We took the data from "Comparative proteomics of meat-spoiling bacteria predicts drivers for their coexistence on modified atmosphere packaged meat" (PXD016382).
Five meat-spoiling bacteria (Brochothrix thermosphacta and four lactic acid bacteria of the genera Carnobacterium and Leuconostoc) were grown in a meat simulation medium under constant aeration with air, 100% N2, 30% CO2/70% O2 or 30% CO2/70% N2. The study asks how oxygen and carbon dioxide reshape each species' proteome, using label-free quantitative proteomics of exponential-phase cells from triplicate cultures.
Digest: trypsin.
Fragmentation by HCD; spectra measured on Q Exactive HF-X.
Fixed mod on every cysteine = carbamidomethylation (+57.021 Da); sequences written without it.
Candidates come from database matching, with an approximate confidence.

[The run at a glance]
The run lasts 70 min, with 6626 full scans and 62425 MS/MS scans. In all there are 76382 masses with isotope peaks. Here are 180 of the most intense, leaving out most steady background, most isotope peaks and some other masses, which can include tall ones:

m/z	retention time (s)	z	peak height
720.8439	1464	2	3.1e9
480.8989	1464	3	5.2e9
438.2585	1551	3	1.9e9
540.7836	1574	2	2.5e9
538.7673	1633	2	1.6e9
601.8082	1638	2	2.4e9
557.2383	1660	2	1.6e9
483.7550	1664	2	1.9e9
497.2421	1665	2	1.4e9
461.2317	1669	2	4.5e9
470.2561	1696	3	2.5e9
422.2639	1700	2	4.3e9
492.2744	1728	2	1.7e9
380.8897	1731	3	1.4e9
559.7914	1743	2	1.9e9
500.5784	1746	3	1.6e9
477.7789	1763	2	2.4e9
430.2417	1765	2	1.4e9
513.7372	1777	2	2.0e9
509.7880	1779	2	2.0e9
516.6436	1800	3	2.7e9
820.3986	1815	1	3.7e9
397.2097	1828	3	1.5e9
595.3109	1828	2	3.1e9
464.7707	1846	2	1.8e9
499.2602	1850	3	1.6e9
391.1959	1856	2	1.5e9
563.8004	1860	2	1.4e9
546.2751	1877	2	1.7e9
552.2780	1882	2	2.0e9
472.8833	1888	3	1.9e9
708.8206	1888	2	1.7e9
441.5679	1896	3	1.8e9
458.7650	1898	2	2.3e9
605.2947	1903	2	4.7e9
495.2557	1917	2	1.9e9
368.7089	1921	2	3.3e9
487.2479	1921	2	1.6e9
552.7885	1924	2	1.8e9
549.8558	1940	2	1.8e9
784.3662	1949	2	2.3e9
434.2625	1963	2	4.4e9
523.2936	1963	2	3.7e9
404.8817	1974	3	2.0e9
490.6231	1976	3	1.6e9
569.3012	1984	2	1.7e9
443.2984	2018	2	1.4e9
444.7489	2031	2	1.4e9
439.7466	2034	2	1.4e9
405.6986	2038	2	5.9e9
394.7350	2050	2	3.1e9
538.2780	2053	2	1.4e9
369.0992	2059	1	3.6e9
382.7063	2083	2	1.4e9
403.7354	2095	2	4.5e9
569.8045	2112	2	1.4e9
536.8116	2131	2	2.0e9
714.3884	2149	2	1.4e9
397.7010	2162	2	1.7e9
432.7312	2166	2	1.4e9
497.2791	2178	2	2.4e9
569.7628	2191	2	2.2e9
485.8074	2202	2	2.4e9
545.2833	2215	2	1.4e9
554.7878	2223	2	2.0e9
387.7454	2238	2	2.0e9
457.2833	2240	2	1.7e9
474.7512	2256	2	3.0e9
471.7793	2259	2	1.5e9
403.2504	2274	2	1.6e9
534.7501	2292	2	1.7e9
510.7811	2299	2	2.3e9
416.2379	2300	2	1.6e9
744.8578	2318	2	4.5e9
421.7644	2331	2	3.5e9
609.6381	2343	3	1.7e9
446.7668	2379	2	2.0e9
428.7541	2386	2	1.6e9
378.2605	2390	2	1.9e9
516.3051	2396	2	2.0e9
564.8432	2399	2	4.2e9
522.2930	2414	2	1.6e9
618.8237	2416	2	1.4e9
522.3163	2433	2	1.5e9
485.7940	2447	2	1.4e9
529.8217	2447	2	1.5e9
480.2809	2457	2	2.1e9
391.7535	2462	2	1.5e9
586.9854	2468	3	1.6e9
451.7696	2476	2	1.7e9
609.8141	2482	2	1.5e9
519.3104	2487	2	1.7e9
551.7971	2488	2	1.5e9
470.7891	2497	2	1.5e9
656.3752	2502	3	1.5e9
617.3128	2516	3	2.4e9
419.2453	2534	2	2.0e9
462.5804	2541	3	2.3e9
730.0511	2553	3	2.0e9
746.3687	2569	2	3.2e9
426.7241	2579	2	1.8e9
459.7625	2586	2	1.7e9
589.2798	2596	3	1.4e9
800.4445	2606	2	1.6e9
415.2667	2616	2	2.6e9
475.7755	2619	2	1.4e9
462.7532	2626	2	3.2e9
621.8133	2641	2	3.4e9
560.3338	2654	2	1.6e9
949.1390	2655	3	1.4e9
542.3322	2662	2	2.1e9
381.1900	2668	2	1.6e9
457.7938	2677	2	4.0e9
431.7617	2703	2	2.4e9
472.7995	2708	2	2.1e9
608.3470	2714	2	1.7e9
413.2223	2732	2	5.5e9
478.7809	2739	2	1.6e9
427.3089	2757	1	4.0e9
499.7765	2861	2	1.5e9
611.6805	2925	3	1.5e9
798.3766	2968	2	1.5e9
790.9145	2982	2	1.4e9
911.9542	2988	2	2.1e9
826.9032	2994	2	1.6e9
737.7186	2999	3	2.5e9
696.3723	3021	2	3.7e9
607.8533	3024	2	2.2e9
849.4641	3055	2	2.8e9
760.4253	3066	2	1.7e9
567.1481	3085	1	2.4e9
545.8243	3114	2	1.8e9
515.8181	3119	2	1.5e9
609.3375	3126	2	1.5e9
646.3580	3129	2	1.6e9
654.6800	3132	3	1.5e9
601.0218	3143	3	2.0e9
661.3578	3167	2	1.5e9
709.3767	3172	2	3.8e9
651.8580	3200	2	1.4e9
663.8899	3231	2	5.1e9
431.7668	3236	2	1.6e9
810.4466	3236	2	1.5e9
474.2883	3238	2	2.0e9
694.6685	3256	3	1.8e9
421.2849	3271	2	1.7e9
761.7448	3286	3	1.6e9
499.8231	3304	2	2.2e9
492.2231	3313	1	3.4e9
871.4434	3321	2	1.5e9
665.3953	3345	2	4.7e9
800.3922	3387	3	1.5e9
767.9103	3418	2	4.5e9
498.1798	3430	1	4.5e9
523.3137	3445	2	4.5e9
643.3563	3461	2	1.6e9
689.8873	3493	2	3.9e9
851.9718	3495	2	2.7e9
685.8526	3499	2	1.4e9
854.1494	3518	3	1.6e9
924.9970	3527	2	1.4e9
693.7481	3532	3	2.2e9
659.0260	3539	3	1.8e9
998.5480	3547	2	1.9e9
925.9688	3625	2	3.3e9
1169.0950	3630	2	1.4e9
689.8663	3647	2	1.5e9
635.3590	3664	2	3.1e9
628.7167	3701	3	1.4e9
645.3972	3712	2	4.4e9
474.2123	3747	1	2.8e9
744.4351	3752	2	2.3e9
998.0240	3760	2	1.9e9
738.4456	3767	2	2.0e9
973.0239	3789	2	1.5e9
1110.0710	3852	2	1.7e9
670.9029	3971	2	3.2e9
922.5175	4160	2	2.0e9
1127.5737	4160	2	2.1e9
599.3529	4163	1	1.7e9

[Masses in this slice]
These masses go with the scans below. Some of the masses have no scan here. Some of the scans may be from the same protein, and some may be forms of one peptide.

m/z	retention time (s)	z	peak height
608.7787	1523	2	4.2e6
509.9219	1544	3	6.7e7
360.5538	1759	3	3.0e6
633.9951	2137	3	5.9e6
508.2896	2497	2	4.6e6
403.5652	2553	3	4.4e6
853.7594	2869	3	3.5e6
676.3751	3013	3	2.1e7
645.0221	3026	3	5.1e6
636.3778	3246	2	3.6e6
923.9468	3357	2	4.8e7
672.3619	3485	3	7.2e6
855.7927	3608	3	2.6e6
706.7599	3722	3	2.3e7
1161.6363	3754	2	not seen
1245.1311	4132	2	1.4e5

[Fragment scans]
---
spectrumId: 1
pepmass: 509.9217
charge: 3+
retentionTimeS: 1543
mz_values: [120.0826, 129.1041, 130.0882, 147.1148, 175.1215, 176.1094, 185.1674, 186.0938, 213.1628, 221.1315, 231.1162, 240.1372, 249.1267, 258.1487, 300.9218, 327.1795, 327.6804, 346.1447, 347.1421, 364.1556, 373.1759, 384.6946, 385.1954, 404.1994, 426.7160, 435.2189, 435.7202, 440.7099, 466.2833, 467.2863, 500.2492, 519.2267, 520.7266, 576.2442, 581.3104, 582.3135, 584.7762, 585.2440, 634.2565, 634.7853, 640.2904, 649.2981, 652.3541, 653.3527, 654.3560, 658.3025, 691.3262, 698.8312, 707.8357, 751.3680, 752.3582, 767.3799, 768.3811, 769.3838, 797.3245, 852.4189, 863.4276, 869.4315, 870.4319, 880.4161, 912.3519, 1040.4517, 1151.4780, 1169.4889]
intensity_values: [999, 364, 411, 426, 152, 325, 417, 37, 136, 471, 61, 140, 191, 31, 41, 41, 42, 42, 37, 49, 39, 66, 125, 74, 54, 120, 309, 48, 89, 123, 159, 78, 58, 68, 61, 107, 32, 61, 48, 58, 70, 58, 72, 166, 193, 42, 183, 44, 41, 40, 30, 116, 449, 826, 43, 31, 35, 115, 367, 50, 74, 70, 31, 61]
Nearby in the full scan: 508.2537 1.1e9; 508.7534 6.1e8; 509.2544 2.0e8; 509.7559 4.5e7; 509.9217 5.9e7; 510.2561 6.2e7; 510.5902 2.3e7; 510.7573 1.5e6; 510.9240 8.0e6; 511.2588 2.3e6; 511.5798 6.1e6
Matched peaks: no assignments
Proposed sequence: no reliable match

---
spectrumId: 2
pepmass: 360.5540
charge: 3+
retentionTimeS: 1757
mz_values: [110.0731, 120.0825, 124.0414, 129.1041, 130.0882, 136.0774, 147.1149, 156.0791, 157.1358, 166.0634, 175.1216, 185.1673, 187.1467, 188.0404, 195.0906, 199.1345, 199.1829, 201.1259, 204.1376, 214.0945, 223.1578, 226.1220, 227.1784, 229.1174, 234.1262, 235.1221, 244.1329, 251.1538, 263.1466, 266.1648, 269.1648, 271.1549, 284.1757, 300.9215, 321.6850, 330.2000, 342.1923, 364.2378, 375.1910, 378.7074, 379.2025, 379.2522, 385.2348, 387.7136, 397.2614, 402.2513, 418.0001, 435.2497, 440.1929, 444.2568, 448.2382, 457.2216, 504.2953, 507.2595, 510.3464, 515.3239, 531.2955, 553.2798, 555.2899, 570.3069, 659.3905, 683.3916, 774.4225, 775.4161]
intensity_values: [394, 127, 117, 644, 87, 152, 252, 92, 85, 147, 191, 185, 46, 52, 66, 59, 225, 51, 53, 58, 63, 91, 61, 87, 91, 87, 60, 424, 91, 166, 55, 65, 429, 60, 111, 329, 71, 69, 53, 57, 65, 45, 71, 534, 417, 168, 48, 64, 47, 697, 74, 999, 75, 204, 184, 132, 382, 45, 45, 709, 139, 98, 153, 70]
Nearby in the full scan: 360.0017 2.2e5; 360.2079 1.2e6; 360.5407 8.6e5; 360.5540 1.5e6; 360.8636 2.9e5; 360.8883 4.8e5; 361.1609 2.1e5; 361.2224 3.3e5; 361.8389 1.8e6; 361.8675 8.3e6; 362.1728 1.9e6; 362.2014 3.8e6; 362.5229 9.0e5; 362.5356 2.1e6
Matched peaks:
| m/z | ion |
|---|---|
| 147.1149 | y1 |
| 284.1757 | y2 |
| 397.2614 | y3 |
| 199.1345 | y3++ |
| 510.3464 | y4 |
| 271.1549 | b2 |
| 342.1923 | b3 |
| 457.2216 | b4 |
| 229.1174 | b4++ |
| 570.3069 | b5 |
| 683.3916 | b6 |
| 129.1041 | y1-H2O |
| 130.0882 | y1-NH3 |
| 266.1648 | y2-H2O |
| 379.2522 | y3-H2O |
| 440.1929 | b4-NH3 |
| 553.2798 | b5-NH3 |
| 364.2378 | int(IIH) |
| 110.0731 | imm H |
Proposed sequence: NRADLIIHK (confidence 99%)
Protein: Pantothenate kinase (coaA, A0AAW9JZQ3)

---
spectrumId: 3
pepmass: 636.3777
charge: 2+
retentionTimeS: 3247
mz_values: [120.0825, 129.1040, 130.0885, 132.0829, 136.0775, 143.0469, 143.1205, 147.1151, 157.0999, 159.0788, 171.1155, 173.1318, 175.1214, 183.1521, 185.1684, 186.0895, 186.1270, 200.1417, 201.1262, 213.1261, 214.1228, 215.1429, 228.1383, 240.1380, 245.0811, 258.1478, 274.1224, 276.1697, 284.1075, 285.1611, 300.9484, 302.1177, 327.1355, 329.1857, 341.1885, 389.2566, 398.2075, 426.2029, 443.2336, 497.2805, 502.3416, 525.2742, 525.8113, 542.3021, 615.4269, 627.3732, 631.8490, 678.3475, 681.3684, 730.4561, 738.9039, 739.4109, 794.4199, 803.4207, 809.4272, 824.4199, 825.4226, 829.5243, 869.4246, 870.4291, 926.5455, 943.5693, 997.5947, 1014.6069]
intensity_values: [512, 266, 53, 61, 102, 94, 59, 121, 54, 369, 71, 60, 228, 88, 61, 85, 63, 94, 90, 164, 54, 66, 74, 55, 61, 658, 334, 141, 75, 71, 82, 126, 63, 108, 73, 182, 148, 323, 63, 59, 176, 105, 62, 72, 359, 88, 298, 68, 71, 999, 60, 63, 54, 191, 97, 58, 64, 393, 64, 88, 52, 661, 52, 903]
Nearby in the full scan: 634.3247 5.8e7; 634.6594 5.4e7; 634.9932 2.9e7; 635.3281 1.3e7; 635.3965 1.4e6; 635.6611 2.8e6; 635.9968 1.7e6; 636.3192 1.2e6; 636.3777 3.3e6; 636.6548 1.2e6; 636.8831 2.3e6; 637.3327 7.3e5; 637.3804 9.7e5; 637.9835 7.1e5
Matched peaks:
| m/z | ion |
|---|---|
| 175.1214 | y1 |
| 276.1697 | y2 |
| 389.2566 | y3 |
| 502.3416 | y4 |
| 615.4269 | y5 |
| 730.4561 | y6 |
| 829.5243 | y7 |
| 943.5693 | y8 |
| 1014.6069 | y9 |
| 159.0788 | b2 |
| 258.1478 | b3 |
| 329.1857 | b4 |
| 443.2336 | b5 |
| 542.3021 | b6 |
| 926.5455 | y8-NH3 |
| 240.1380 | b3-H2O |
| 426.2029 | b5-NH3 |
| 525.2742 | b6-NH3 |
| 627.3732 | prec-H2O++ |
| 129.1040 | int(GV-CO) |
| 143.1205 | int(VA-CO) |
| 157.0999 | int(GV) |
| 171.1155 | int(VA) |
| 186.0895 | int(AN) |
| 186.1270 | int(NV-CO) |
| 214.1228 | int(NV) |
| 215.1429 | int(LT) |
| 228.1383 | int(GVA) |
| 285.1611 | int(VAN) |
Proposed sequence: TGVANVDLLLTR (confidence 99%)
Protein: Na+/H+ antiporter NhaC (nhaC, A0AAW9K9G8)

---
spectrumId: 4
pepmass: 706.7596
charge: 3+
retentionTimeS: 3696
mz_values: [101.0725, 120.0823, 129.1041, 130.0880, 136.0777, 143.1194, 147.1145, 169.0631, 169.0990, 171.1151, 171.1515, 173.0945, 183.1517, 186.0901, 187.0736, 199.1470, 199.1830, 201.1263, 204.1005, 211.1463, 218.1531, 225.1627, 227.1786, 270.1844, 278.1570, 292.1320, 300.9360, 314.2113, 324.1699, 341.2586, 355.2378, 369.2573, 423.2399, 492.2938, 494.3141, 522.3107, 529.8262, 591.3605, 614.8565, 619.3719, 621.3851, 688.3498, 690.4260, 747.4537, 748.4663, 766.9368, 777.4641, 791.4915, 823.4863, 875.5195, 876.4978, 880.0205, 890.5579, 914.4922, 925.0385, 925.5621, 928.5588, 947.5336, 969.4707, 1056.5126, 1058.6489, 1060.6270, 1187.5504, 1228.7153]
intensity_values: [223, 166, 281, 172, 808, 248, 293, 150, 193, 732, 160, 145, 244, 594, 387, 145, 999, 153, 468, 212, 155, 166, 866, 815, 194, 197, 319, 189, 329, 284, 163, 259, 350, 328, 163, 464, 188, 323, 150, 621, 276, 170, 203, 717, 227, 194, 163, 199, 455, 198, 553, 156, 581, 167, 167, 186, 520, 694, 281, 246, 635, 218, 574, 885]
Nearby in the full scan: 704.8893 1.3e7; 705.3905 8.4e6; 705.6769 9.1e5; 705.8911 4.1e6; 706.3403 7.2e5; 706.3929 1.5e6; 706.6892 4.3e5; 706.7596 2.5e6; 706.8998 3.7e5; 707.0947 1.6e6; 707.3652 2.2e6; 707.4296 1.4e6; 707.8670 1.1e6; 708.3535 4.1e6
Matched peaks:
| m/z | ion |
|---|---|
| 147.1145 | y1 |
| 278.1570 | y2 |
| 492.2938 | y4 |
| 591.3605 | y5 |
| 690.4260 | y6 |
| 747.4537 | y7 |
| 876.4978 | y8 |
| 947.5336 | y9 |
| 1060.6270 | y10 |
| 1228.7153 | y12 |
| 614.8565 | y12++ |
| 875.5195 | y17++ |
| 925.0385 | y18++ |
| 171.1151 | b2 |
| 270.1844 | b3 |
| 369.2573 | b4 |
| 791.4915 | b8 |
| 890.5579 | b9 |
| 494.3141 | b10++ |
| 1058.6489 | b11 |
| 529.8262 | b11++ |
| 129.1041 | y1-H2O |
| 130.0880 | y1-NH3 |
| 143.1194 | a2 |
| 341.2586 | a4 |
| 314.2113 | int(VTL) |
| 324.1699 | int(VSH) |
| 355.2378 | int(GVVV) |
| 423.2399 | int(VVSH) |
Proposed sequence: LGVVVVSHVPAIAEGVVTLMK (confidence 99%)
Protein: phosphoenolpyruvate--glycerone phosphotransferase (dhaM, A0AAW9K1T7)

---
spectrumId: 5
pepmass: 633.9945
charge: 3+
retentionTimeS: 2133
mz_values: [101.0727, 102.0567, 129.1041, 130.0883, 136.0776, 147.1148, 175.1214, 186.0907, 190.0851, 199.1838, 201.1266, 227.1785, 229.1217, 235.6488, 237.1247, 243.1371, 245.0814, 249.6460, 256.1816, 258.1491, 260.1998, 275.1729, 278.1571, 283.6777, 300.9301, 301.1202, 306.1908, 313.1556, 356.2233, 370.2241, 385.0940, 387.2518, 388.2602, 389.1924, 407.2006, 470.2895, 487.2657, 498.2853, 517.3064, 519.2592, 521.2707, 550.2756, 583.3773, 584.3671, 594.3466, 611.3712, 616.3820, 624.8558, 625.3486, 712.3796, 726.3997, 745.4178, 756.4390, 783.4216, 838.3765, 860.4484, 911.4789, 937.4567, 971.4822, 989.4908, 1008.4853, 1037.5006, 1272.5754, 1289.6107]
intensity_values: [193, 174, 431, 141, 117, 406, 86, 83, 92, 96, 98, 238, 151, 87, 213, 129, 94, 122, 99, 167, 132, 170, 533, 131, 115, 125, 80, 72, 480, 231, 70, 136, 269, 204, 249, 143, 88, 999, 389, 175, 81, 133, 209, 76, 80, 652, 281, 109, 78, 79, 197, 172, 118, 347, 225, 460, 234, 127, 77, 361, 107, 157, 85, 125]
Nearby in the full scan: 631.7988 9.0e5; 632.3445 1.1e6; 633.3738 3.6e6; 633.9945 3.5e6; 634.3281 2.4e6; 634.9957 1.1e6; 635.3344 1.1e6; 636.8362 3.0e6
Matched peaks: no assignments
Proposed sequence: not identified

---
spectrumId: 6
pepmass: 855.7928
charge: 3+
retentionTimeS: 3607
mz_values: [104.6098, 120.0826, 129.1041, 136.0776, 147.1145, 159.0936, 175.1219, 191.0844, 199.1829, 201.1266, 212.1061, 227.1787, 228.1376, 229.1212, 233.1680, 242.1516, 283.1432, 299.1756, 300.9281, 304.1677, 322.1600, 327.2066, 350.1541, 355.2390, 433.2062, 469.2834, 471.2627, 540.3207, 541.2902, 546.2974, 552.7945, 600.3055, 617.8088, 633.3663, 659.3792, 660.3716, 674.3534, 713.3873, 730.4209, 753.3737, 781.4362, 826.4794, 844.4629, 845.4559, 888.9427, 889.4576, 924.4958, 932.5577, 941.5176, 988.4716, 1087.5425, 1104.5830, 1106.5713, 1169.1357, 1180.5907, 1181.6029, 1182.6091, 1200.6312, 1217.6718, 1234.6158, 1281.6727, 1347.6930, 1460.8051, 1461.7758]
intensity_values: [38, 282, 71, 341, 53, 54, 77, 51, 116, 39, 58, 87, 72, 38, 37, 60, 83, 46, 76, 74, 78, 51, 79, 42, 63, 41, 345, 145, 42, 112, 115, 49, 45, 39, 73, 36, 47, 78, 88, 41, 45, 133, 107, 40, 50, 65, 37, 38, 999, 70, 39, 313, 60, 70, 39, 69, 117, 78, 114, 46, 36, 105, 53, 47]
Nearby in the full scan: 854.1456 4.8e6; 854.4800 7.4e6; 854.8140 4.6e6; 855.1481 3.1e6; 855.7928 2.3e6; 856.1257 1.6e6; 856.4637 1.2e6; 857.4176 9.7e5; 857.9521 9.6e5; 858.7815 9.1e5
Matched peaks:
| m/z | ion |
|---|---|
| 175.1219 | y1 |
| 304.1677 | y2 |
| 433.2062 | y3 |
| 546.2974 | y4 |
| 659.3792 | y5 |
| 730.4209 | y6 |
| 844.4629 | y7 |
| 941.5176 | y8 |
| 1104.5830 | y9 |
| 552.7945 | y9++ |
| 1217.6718 | y10 |
| 471.2627 | b4 |
| 600.3055 | b5 |
| 713.3873 | b6 |
| 826.4794 | b7 |
| 1200.6312 | b11 |
| 1347.6930 | b12 |
| 674.3534 | b12++ |
| 1460.8051 | b13 |
| 924.4958 | y8-NH3 |
| 1087.5425 | y9-NH3 |
| 1182.6091 | b11-H2O |
| 199.1829 | int(LI-CO) |
| 201.1266 | int(VE-CO) |
| 212.1061 | int(PN) |
| 227.1787 | int(LI) |
| 228.1376 | int(QV) |
| 229.1212 | int(VE) |
| 283.1432 | int(PNA) |
| 299.1756 | int(NAI) |
| 120.0826 | imm F |
| 136.0776 | imm Y |
Proposed sequence: DKQVELITTDGFLYPNAILEER picked at isotope +1 (confidence 99%)
Protein: Pantothenate kinase (coaA, A0AAW9JZQ3)

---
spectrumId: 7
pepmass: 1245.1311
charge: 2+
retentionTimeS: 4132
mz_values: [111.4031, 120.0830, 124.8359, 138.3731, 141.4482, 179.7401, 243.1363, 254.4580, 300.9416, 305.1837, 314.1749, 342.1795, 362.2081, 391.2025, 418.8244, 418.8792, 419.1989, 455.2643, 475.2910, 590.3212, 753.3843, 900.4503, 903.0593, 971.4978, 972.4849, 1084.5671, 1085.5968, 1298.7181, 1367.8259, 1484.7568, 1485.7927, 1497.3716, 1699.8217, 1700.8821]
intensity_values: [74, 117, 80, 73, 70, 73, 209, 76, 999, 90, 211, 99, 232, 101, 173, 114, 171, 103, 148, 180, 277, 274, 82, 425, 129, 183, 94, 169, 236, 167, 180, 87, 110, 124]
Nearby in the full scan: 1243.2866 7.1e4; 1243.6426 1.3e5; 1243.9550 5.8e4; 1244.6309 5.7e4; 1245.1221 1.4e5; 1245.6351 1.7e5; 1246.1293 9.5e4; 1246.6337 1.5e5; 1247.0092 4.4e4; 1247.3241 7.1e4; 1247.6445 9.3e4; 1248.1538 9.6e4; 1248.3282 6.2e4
Matched peaks:
| m/z | ion |
|---|---|
| 305.1837 | y3 |
| 362.2081 | y4 |
| 475.2910 | y5 |
| 590.3212 | y6 |
| 753.3843 | y7 |
| 900.4503 | y8 |
| 971.4978 | y9 |
| 1084.5671 | y10 |
| 1298.7181 | y12 |
| 1484.7568 | y14 |
| 243.1363 | b2 |
| 314.1749 | b3 |
| 419.1989 | int(EAAF) |
| 120.0830 | imm F |
Proposed sequence: IEAAFEENTGETLLAFYDLGSAK (confidence 99%)
Protein: phosphoenolpyruvate--glycerone phosphotransferase (dhaM, A0AAW9K1T7)

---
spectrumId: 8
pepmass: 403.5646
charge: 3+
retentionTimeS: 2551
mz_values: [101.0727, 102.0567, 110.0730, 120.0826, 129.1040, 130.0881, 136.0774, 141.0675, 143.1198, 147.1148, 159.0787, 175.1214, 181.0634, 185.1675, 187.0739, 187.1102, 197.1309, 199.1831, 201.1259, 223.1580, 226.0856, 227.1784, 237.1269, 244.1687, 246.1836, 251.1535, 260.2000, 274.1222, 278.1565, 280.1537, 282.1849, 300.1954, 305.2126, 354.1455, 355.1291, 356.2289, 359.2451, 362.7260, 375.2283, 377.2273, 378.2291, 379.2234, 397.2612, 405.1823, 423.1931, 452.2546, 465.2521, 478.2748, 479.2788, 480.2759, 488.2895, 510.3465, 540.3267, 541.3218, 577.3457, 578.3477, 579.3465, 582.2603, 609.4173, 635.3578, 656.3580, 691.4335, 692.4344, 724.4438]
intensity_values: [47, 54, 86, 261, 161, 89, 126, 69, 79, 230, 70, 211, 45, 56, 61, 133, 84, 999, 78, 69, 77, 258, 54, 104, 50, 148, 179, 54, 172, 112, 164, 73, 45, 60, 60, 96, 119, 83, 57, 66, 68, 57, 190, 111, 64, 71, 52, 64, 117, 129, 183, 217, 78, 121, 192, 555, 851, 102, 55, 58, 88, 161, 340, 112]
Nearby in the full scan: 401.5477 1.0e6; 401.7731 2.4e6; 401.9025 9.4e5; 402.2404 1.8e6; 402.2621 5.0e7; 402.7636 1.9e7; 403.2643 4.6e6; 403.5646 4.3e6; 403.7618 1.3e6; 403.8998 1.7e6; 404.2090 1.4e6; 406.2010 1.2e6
Matched peaks:
| m/z | ion |
|---|---|
| 147.1148 | y1 |
| 260.2000 | y2 |
| 397.2612 | y3 |
| 510.3465 | y4 |
| 609.4173 | y5 |
| 305.2126 | y5++ |
| 724.4438 | y6 |
| 362.7260 | y6++ |
| 129.1040 | y1-H2O |
| 130.0881 | y1-NH3 |
| 226.0856 | b2-NH3 |
| 354.1455 | b3-H2O |
| 355.1291 | b3-NH3 |
| 582.2603 | b5-H2O |
| 101.0727 | a1 |
| 102.0567 | imm E |
| 110.0730 | imm H |
Proposed sequence: QNEIDVIHIK (confidence 99%)
Protein: Cysteine hydrolase family protein (RAK27_04405, A0AAW9JQV2)

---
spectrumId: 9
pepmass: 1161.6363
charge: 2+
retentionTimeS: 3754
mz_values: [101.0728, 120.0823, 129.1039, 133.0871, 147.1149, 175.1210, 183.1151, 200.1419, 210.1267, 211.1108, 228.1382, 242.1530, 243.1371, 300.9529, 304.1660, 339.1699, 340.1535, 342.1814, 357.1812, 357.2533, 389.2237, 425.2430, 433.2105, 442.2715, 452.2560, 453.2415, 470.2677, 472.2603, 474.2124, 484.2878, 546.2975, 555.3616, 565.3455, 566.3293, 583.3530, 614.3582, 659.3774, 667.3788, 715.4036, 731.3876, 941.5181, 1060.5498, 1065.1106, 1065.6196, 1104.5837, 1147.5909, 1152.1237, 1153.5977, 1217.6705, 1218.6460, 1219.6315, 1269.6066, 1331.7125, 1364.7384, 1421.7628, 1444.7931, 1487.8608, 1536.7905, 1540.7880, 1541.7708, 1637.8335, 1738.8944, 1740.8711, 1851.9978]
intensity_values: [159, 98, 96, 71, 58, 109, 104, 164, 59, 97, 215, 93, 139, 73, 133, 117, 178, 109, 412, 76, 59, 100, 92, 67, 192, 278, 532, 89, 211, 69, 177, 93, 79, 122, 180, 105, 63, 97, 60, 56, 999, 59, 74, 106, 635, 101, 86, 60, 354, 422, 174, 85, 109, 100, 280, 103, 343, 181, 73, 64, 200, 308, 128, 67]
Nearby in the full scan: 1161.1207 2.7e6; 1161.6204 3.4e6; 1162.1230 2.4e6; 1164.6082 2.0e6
Matched peaks:
| m/z | ion |
|---|---|
| 175.1210 | y1 |
| 304.1660 | y2 |
| 433.2105 | y3 |
| 546.2975 | y4 |
| 659.3774 | y5 |
| 941.5181 | y8 |
| 1104.5837 | y9 |
| 1217.6705 | y10 |
| 1364.7384 | y11 |
| 1421.7628 | y12 |
| 1536.7905 | y13 |
| 1637.8335 | y14 |
| 1738.8944 | y15 |
| 228.1382 | b2 |
| 357.1812 | b3 |
| 470.2677 | b4 |
| 583.3530 | b5 |
| 210.1267 | b2-H2O |
| 211.1108 | b2-NH3 |
| 339.1699 | b3-H2O |
| 340.1535 | b3-NH3 |
| 452.2560 | b4-H2O |
| 453.2415 | b4-NH3 |
| 565.3455 | b5-H2O |
| 566.3293 | b5-NH3 |
| 667.3788 | b6-NH3 |
| 101.0728 | a1 |
| 200.1419 | a2 |
| 442.2715 | a4 |
| 555.3616 | a5 |
| 1152.1237 | prec-H2O++ |
| 243.1371 | int(EL) |
| 120.0823 | imm F |
Proposed sequence: QVELITTDGFLYPNAILEER picked at isotope +1 (confidence 90%)
Protein: Pantothenate kinase (coaA, A0AAW9JZQ3)

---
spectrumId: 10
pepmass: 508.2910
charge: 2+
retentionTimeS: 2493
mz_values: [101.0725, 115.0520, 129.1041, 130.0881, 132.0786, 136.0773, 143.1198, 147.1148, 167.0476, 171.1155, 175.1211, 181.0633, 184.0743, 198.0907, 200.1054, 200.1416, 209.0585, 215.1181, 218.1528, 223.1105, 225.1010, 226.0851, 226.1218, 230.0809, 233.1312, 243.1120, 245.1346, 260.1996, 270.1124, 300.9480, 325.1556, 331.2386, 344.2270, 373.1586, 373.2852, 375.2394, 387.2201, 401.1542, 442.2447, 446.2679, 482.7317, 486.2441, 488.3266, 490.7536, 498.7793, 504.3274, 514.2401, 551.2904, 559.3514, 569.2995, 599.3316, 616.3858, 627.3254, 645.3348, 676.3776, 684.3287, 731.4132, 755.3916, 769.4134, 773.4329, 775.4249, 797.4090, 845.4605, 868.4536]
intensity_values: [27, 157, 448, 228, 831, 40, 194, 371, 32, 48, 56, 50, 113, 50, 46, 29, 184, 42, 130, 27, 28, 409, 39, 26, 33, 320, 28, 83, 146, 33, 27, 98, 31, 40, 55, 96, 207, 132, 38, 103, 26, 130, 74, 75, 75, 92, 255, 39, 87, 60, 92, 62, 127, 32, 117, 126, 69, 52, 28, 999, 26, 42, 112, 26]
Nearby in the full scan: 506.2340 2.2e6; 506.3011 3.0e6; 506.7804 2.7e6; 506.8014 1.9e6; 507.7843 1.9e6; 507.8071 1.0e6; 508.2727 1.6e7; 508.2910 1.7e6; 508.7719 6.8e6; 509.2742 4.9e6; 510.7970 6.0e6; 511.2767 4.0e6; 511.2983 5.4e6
Matched peaks:
| m/z | ion |
|---|---|
| 175.1211 | y1 |
| 375.2394 | y3 |
| 488.3266 | y4 |
| 616.3858 | y5 |
| 731.4132 | y6 |
| 845.4605 | y7 |
| 171.1155 | b2 |
| 143.1198 | a2 |
| 101.0725 | imm Q |
Proposed sequence: GLNDQISLR (confidence 90%)
Protein: Pantothenate kinase (coaA, A0AAW9JZQ3)
Probably mixed in: NQPGDMLLK, charge 2, m/z 508.27; its peaks: y1 147.1148, b2 243.1120, y2 260.1996, y3 373.2852, y4 504.3274, y6 676.3776, y7 773.4329

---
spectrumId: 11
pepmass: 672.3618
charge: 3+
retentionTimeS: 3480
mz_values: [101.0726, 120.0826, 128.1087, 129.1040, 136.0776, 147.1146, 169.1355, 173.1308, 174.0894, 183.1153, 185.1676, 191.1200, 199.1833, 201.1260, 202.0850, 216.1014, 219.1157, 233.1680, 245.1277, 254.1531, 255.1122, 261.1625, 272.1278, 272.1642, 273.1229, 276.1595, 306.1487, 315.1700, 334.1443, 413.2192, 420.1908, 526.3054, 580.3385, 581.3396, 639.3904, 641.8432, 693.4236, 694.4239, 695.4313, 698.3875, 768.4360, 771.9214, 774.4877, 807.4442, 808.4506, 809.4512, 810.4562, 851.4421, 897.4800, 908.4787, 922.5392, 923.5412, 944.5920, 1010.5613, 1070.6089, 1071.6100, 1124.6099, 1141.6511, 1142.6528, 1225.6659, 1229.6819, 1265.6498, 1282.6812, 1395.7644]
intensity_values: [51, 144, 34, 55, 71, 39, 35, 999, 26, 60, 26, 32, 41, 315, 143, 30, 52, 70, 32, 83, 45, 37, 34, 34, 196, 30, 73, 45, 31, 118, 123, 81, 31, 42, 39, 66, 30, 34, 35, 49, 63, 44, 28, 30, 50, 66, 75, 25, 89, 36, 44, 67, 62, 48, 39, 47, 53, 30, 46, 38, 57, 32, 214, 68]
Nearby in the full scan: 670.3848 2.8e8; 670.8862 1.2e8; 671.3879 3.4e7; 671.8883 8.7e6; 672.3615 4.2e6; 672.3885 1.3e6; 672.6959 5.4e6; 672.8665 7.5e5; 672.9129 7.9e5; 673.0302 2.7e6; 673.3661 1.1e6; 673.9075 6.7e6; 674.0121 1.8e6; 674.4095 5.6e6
Matched peaks:
| m/z | ion |
|---|---|
| 147.1146 | y1 |
| 276.1595 | y2 |
| 413.2192 | y3 |
| 526.3054 | y4 |
| 639.3904 | y5 |
| 768.4360 | y6 |
| 897.4800 | y7 |
| 1010.5613 | y8 |
| 1124.6099 | y9 |
| 1225.6659 | y10 |
| 1282.6812 | y11 |
| 641.8432 | y11++ |
| 1395.7644 | y12 |
| 698.3875 | y12++ |
| 771.9214 | y13++ |
| 807.4442 | y14++ |
| 201.1260 | b2 |
| 315.1700 | b3 |
| 129.1040 | y1-H2O |
| 1265.6498 | y11-NH3 |
| 183.1153 | b2-H2O |
| 173.1308 | a2 |
| 174.0894 | int(NS-CO) |
| 191.1200 | int(AF-CO) |
| 202.0850 | int(NS) |
| 216.1014 | int(TN) |
| 219.1157 | int(AF) |
| 233.1680 | int(FI-CO) |
| 254.1531 | int(IGT-H2O) |
| 255.1122 | int(NSA-H2O) |
| 261.1625 | int(FI) |
| 272.1642 | int(IGT) |
| 273.1229 | int(NSA) |
| 306.1487 | int(SAF) |
| 420.1908 | int(NSAF) |
| 120.0826 | imm F |
Proposed sequence: TVNSAFIGTNLEEILHEK (confidence 99%)
Protein: Cysteine hydrolase family protein (RAK27_04405, A0AAW9JQV2)

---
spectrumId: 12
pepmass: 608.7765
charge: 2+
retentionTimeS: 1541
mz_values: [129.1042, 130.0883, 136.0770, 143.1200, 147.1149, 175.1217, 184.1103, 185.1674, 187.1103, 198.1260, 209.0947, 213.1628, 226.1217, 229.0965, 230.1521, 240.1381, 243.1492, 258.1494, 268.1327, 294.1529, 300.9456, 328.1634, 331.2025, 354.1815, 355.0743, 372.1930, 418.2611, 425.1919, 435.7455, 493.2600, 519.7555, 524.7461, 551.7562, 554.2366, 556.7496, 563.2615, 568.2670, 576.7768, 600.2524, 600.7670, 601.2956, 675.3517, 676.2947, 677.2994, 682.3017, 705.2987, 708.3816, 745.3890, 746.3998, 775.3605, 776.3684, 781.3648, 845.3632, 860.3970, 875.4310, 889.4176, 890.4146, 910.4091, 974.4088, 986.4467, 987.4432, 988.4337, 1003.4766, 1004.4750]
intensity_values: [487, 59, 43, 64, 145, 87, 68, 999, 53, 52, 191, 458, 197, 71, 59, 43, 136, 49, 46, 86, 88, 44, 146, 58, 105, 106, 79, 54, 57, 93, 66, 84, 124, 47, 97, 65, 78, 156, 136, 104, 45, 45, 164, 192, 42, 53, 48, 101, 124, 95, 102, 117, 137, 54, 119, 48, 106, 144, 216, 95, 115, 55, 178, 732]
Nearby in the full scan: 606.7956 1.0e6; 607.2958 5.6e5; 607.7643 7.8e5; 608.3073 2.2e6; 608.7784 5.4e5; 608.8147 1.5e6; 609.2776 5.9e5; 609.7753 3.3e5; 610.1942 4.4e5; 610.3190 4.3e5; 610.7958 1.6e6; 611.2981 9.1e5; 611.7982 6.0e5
Matched peaks: no assignments
Proposed sequence: unknown

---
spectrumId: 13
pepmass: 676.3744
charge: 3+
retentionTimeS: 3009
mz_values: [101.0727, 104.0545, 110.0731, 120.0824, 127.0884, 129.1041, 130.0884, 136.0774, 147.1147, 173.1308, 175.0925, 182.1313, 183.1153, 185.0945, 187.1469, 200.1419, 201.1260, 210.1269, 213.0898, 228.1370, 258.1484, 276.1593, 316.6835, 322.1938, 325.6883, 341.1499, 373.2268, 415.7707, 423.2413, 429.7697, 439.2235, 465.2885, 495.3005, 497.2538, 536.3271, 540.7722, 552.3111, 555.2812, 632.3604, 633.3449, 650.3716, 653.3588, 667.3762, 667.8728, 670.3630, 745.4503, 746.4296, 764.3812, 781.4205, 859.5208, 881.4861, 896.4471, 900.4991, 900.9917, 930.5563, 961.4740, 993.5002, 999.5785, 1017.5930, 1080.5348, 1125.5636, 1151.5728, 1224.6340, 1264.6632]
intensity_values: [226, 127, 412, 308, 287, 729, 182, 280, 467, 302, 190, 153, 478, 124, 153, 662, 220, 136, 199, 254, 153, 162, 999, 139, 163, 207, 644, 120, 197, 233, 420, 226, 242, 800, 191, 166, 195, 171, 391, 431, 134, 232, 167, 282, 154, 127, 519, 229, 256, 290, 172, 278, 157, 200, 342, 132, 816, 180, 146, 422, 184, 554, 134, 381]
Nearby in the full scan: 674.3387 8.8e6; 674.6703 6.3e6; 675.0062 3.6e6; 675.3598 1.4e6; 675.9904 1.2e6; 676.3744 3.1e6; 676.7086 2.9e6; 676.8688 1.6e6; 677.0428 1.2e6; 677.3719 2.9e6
Matched peaks:
| m/z | ion |
|---|---|
| 147.1147 | y1 |
| 276.1593 | y2 |
| 439.2235 | y3 |
| 552.3111 | y4 |
| 653.3588 | y5 |
| 781.4205 | y6 |
| 896.4471 | y7 |
| 993.5002 | y8 |
| 497.2538 | y8++ |
| 1080.5348 | y9 |
| 540.7722 | y9++ |
| 1151.5728 | y10 |
| 1264.6632 | y11 |
| 900.4991 | y16++ |
| 228.1370 | b2 |
| 650.3716 | b6 |
| 325.6883 | b6++ |
| 129.1041 | y1-H2O |
| 130.0884 | y1-NH3 |
| 258.1484 | y2-H2O |
| 210.1269 | b2-H2O |
| 495.3005 | b5-H2O |
| 632.3604 | b6-H2O |
| 633.3449 | b6-NH3 |
| 316.6835 | b6-H2O++ |
| 745.4503 | b7-H2O |
| 746.4296 | b7-NH3 |
| 373.2268 | b7-H2O++ |
| 859.5208 | b8-NH3 |
| 429.7697 | b8-H2O++ |
| 930.5563 | b9-NH3 |
| 465.2885 | b9-H2O++ |
| 1017.5930 | b10-NH3 |
| 101.0727 | a1 |
| 200.1419 | a2 |
| 173.1308 | int(VT-CO) |
| 183.1153 | int(VT-H2O) |
| 185.0945 | int(SP) |
| 201.1260 | int(VT) |
| 213.0898 | int(PD) |
| 322.1938 | int(LAH) |
| 341.1499 | int(PDQ) |
| 423.2413 | int(TLAH) |
| 555.2812 | int(PDQTI) |
| 110.0731 | imm H |
| 136.0774 | imm Y |
Proposed sequence: QVTLAHIIASPDQTIYEK (confidence 99%)
Protein: BMC domain-containing protein (RAK27_04035, A0AAW9JMK6)

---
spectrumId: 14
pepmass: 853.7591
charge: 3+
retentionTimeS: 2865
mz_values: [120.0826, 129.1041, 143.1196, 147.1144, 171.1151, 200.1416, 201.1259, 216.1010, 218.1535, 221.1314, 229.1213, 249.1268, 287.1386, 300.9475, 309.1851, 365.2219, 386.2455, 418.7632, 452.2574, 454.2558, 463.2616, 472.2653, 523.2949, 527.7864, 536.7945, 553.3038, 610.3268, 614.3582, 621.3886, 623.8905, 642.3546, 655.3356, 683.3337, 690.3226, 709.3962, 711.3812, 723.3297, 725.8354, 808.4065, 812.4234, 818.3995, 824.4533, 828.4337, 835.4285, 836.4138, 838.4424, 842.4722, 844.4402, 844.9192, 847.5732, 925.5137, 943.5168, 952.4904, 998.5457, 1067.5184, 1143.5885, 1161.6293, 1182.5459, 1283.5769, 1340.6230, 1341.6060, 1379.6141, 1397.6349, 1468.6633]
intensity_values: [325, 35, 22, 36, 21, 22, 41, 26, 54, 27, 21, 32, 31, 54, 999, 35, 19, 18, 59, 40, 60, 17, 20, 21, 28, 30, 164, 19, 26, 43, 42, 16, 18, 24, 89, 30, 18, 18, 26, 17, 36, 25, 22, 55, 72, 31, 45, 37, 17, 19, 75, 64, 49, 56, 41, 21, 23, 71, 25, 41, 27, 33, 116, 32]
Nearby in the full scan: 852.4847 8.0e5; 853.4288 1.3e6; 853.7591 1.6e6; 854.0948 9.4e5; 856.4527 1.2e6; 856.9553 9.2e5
Matched peaks:
| m/z | ion |
|---|---|
| 147.1144 | y1 |
| 218.1535 | y2 |
| 365.2219 | y3 |
| 452.2574 | y4 |
| 553.3038 | y5 |
| 610.3268 | y6 |
| 709.3962 | y7 |
| 838.4424 | y8 |
| 952.4904 | y9 |
| 1067.5184 | y10 |
| 1182.5459 | y11 |
| 1283.5769 | y12 |
| 1340.6230 | y13 |
| 1397.6349 | y14 |
| 1468.6633 | y15 |
| 229.1213 | b2 |
| 642.3546 | b6 |
| 842.4722 | b8 |
| 943.5168 | b9 |
| 472.2653 | b9++ |
| 1161.6293 | b11 |
| 129.1041 | y1-H2O |
| 200.1416 | y2-H2O |
| 1379.6141 | y14-H2O |
| 690.3226 | y14-H2O++ |
| 725.8354 | y15-H2O++ |
| 711.3812 | b7-H2O |
| 824.4533 | b8-H2O |
| 925.5137 | b9-H2O |
| 463.2616 | b9-H2O++ |
| 536.7945 | b10-H2O++ |
| 201.1259 | a2 |
| 614.3582 | a6 |
| 143.1196 | int(VA-CO) |
| 171.1151 | int(VA) |
| 216.1010 | int(GGT) |
| 221.1314 | int(TF-CO) |
| 249.1268 | int(TF) |
| 287.1386 | int(AGGT) |
| 120.0826 | imm F |
Proposed sequence: EVAKDVSITFAGGTDDNEVGTSFAK picked at isotope +1 (confidence 99%)
Protein: phosphoenolpyruvate--glycerone phosphotransferase (dhaM, A0AAW9K1T7)

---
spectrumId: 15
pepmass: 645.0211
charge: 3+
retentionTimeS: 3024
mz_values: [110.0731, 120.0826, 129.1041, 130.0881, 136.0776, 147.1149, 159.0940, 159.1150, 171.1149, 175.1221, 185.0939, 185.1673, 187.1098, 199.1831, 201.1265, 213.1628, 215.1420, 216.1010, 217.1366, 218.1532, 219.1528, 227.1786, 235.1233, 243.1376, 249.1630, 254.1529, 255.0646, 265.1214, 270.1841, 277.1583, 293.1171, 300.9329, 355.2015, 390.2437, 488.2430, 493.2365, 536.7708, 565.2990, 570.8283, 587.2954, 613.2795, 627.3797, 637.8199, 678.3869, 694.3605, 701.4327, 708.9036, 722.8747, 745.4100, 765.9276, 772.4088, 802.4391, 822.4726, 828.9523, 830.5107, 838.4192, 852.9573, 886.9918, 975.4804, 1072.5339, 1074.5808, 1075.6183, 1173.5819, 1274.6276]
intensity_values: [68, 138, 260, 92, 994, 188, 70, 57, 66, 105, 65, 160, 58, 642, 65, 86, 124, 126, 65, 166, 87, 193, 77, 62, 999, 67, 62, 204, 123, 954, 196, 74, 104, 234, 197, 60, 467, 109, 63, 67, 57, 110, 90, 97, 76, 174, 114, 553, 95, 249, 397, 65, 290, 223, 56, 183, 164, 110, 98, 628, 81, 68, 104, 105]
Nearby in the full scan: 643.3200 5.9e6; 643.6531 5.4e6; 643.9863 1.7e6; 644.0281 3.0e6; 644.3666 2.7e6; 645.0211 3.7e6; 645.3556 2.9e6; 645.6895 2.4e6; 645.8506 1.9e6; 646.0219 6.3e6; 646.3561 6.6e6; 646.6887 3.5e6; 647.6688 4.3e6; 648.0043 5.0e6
Matched peaks:
| m/z | ion |
|---|---|
| 175.1221 | y1 |
| 565.2990 | y5 |
| 678.3869 | y6 |
| 838.4192 | y7 |
| 975.4804 | y8 |
| 488.2430 | y8++ |
| 1072.5339 | y9 |
| 536.7708 | y9++ |
| 1173.5819 | y10 |
| 587.2954 | y10++ |
| 1274.6276 | y11 |
| 637.8199 | y11++ |
| 694.3605 | y12++ |
| 722.8747 | y13++ |
| 772.4088 | y14++ |
| 828.9523 | y15++ |
| 277.1583 | b2 |
| 390.2437 | b3 |
| 249.1630 | a2 |
| 171.1149 | int(GL) |
| 185.1673 | int(IV-CO) |
| 201.1265 | int(IS) |
| 213.1628 | int(IV) |
| 215.1420 | int(LT) |
| 235.1233 | int(PH) |
| 270.1841 | int(IVG) |
| 110.0731 | imm H |
| 136.0776 | imm Y |
Proposed sequence: LYIVGLTTPHCISTTTR (confidence 99%)
Protein: Cysteine hydrolase family protein (RAK27_04405, A0AAW9JQV2)

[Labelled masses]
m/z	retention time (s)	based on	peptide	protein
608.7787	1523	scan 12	no label	-
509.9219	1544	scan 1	no label	-
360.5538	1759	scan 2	NRADLIIHK	coaA
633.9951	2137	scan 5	no label	-
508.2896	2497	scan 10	GLNDQISLR	coaA
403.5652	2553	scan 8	QNEIDVIHIK	Cysteine hydrolase family protein (A0AAW9JQV2)
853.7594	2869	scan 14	EVAKDVSITFAGGTDDNEVGTSFAK picked at isotope +1	dhaM
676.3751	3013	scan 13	QVTLAHIIASPDQTIYEK	BMC domain-containing protein (A0AAW9JMK6)
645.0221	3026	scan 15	LYIVGLTTPHCISTTTR	Cysteine hydrolase family protein (A0AAW9JQV2)
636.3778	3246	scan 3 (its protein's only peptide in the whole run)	TGVANVDLLLTR	nhaC (rests on one peptide)
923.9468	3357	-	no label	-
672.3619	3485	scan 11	TVNSAFIGTNLEEILHEK	Cysteine hydrolase family protein (A0AAW9JQV2)
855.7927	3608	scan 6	DKQVELITTDGFLYPNAILEER picked at isotope +1	coaA
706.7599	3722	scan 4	LGVVVVSHVPAIAEGVVTLMK	dhaM
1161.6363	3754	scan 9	QVELITTDGFLYPNAILEER picked at isotope +1	coaA
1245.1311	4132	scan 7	IEAAFEENTGETLLAFYDLGSAK	dhaM

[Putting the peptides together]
- Scans 2, 6, 9 and 10: 4 peptides of Pantothenate kinase (coaA, A0AAW9JZQ3). These scans cover residues 36-44, 113-134 and 285-293 of its 307 residues.
- Scans 4, 7 and 14: 3 peptides of phosphoenolpyruvate--glycerone phosphotransferase (dhaM, A0AAW9K1T7). These scans cover residues 4-72 of its 123 residues.
- Scans 8, 11 and 15: 3 peptides of Cysteine hydrolase family protein (RAK27_04405, A0AAW9JQV2). These scans cover residues 44-53, 88-105 and 110-126 of its 186 residues.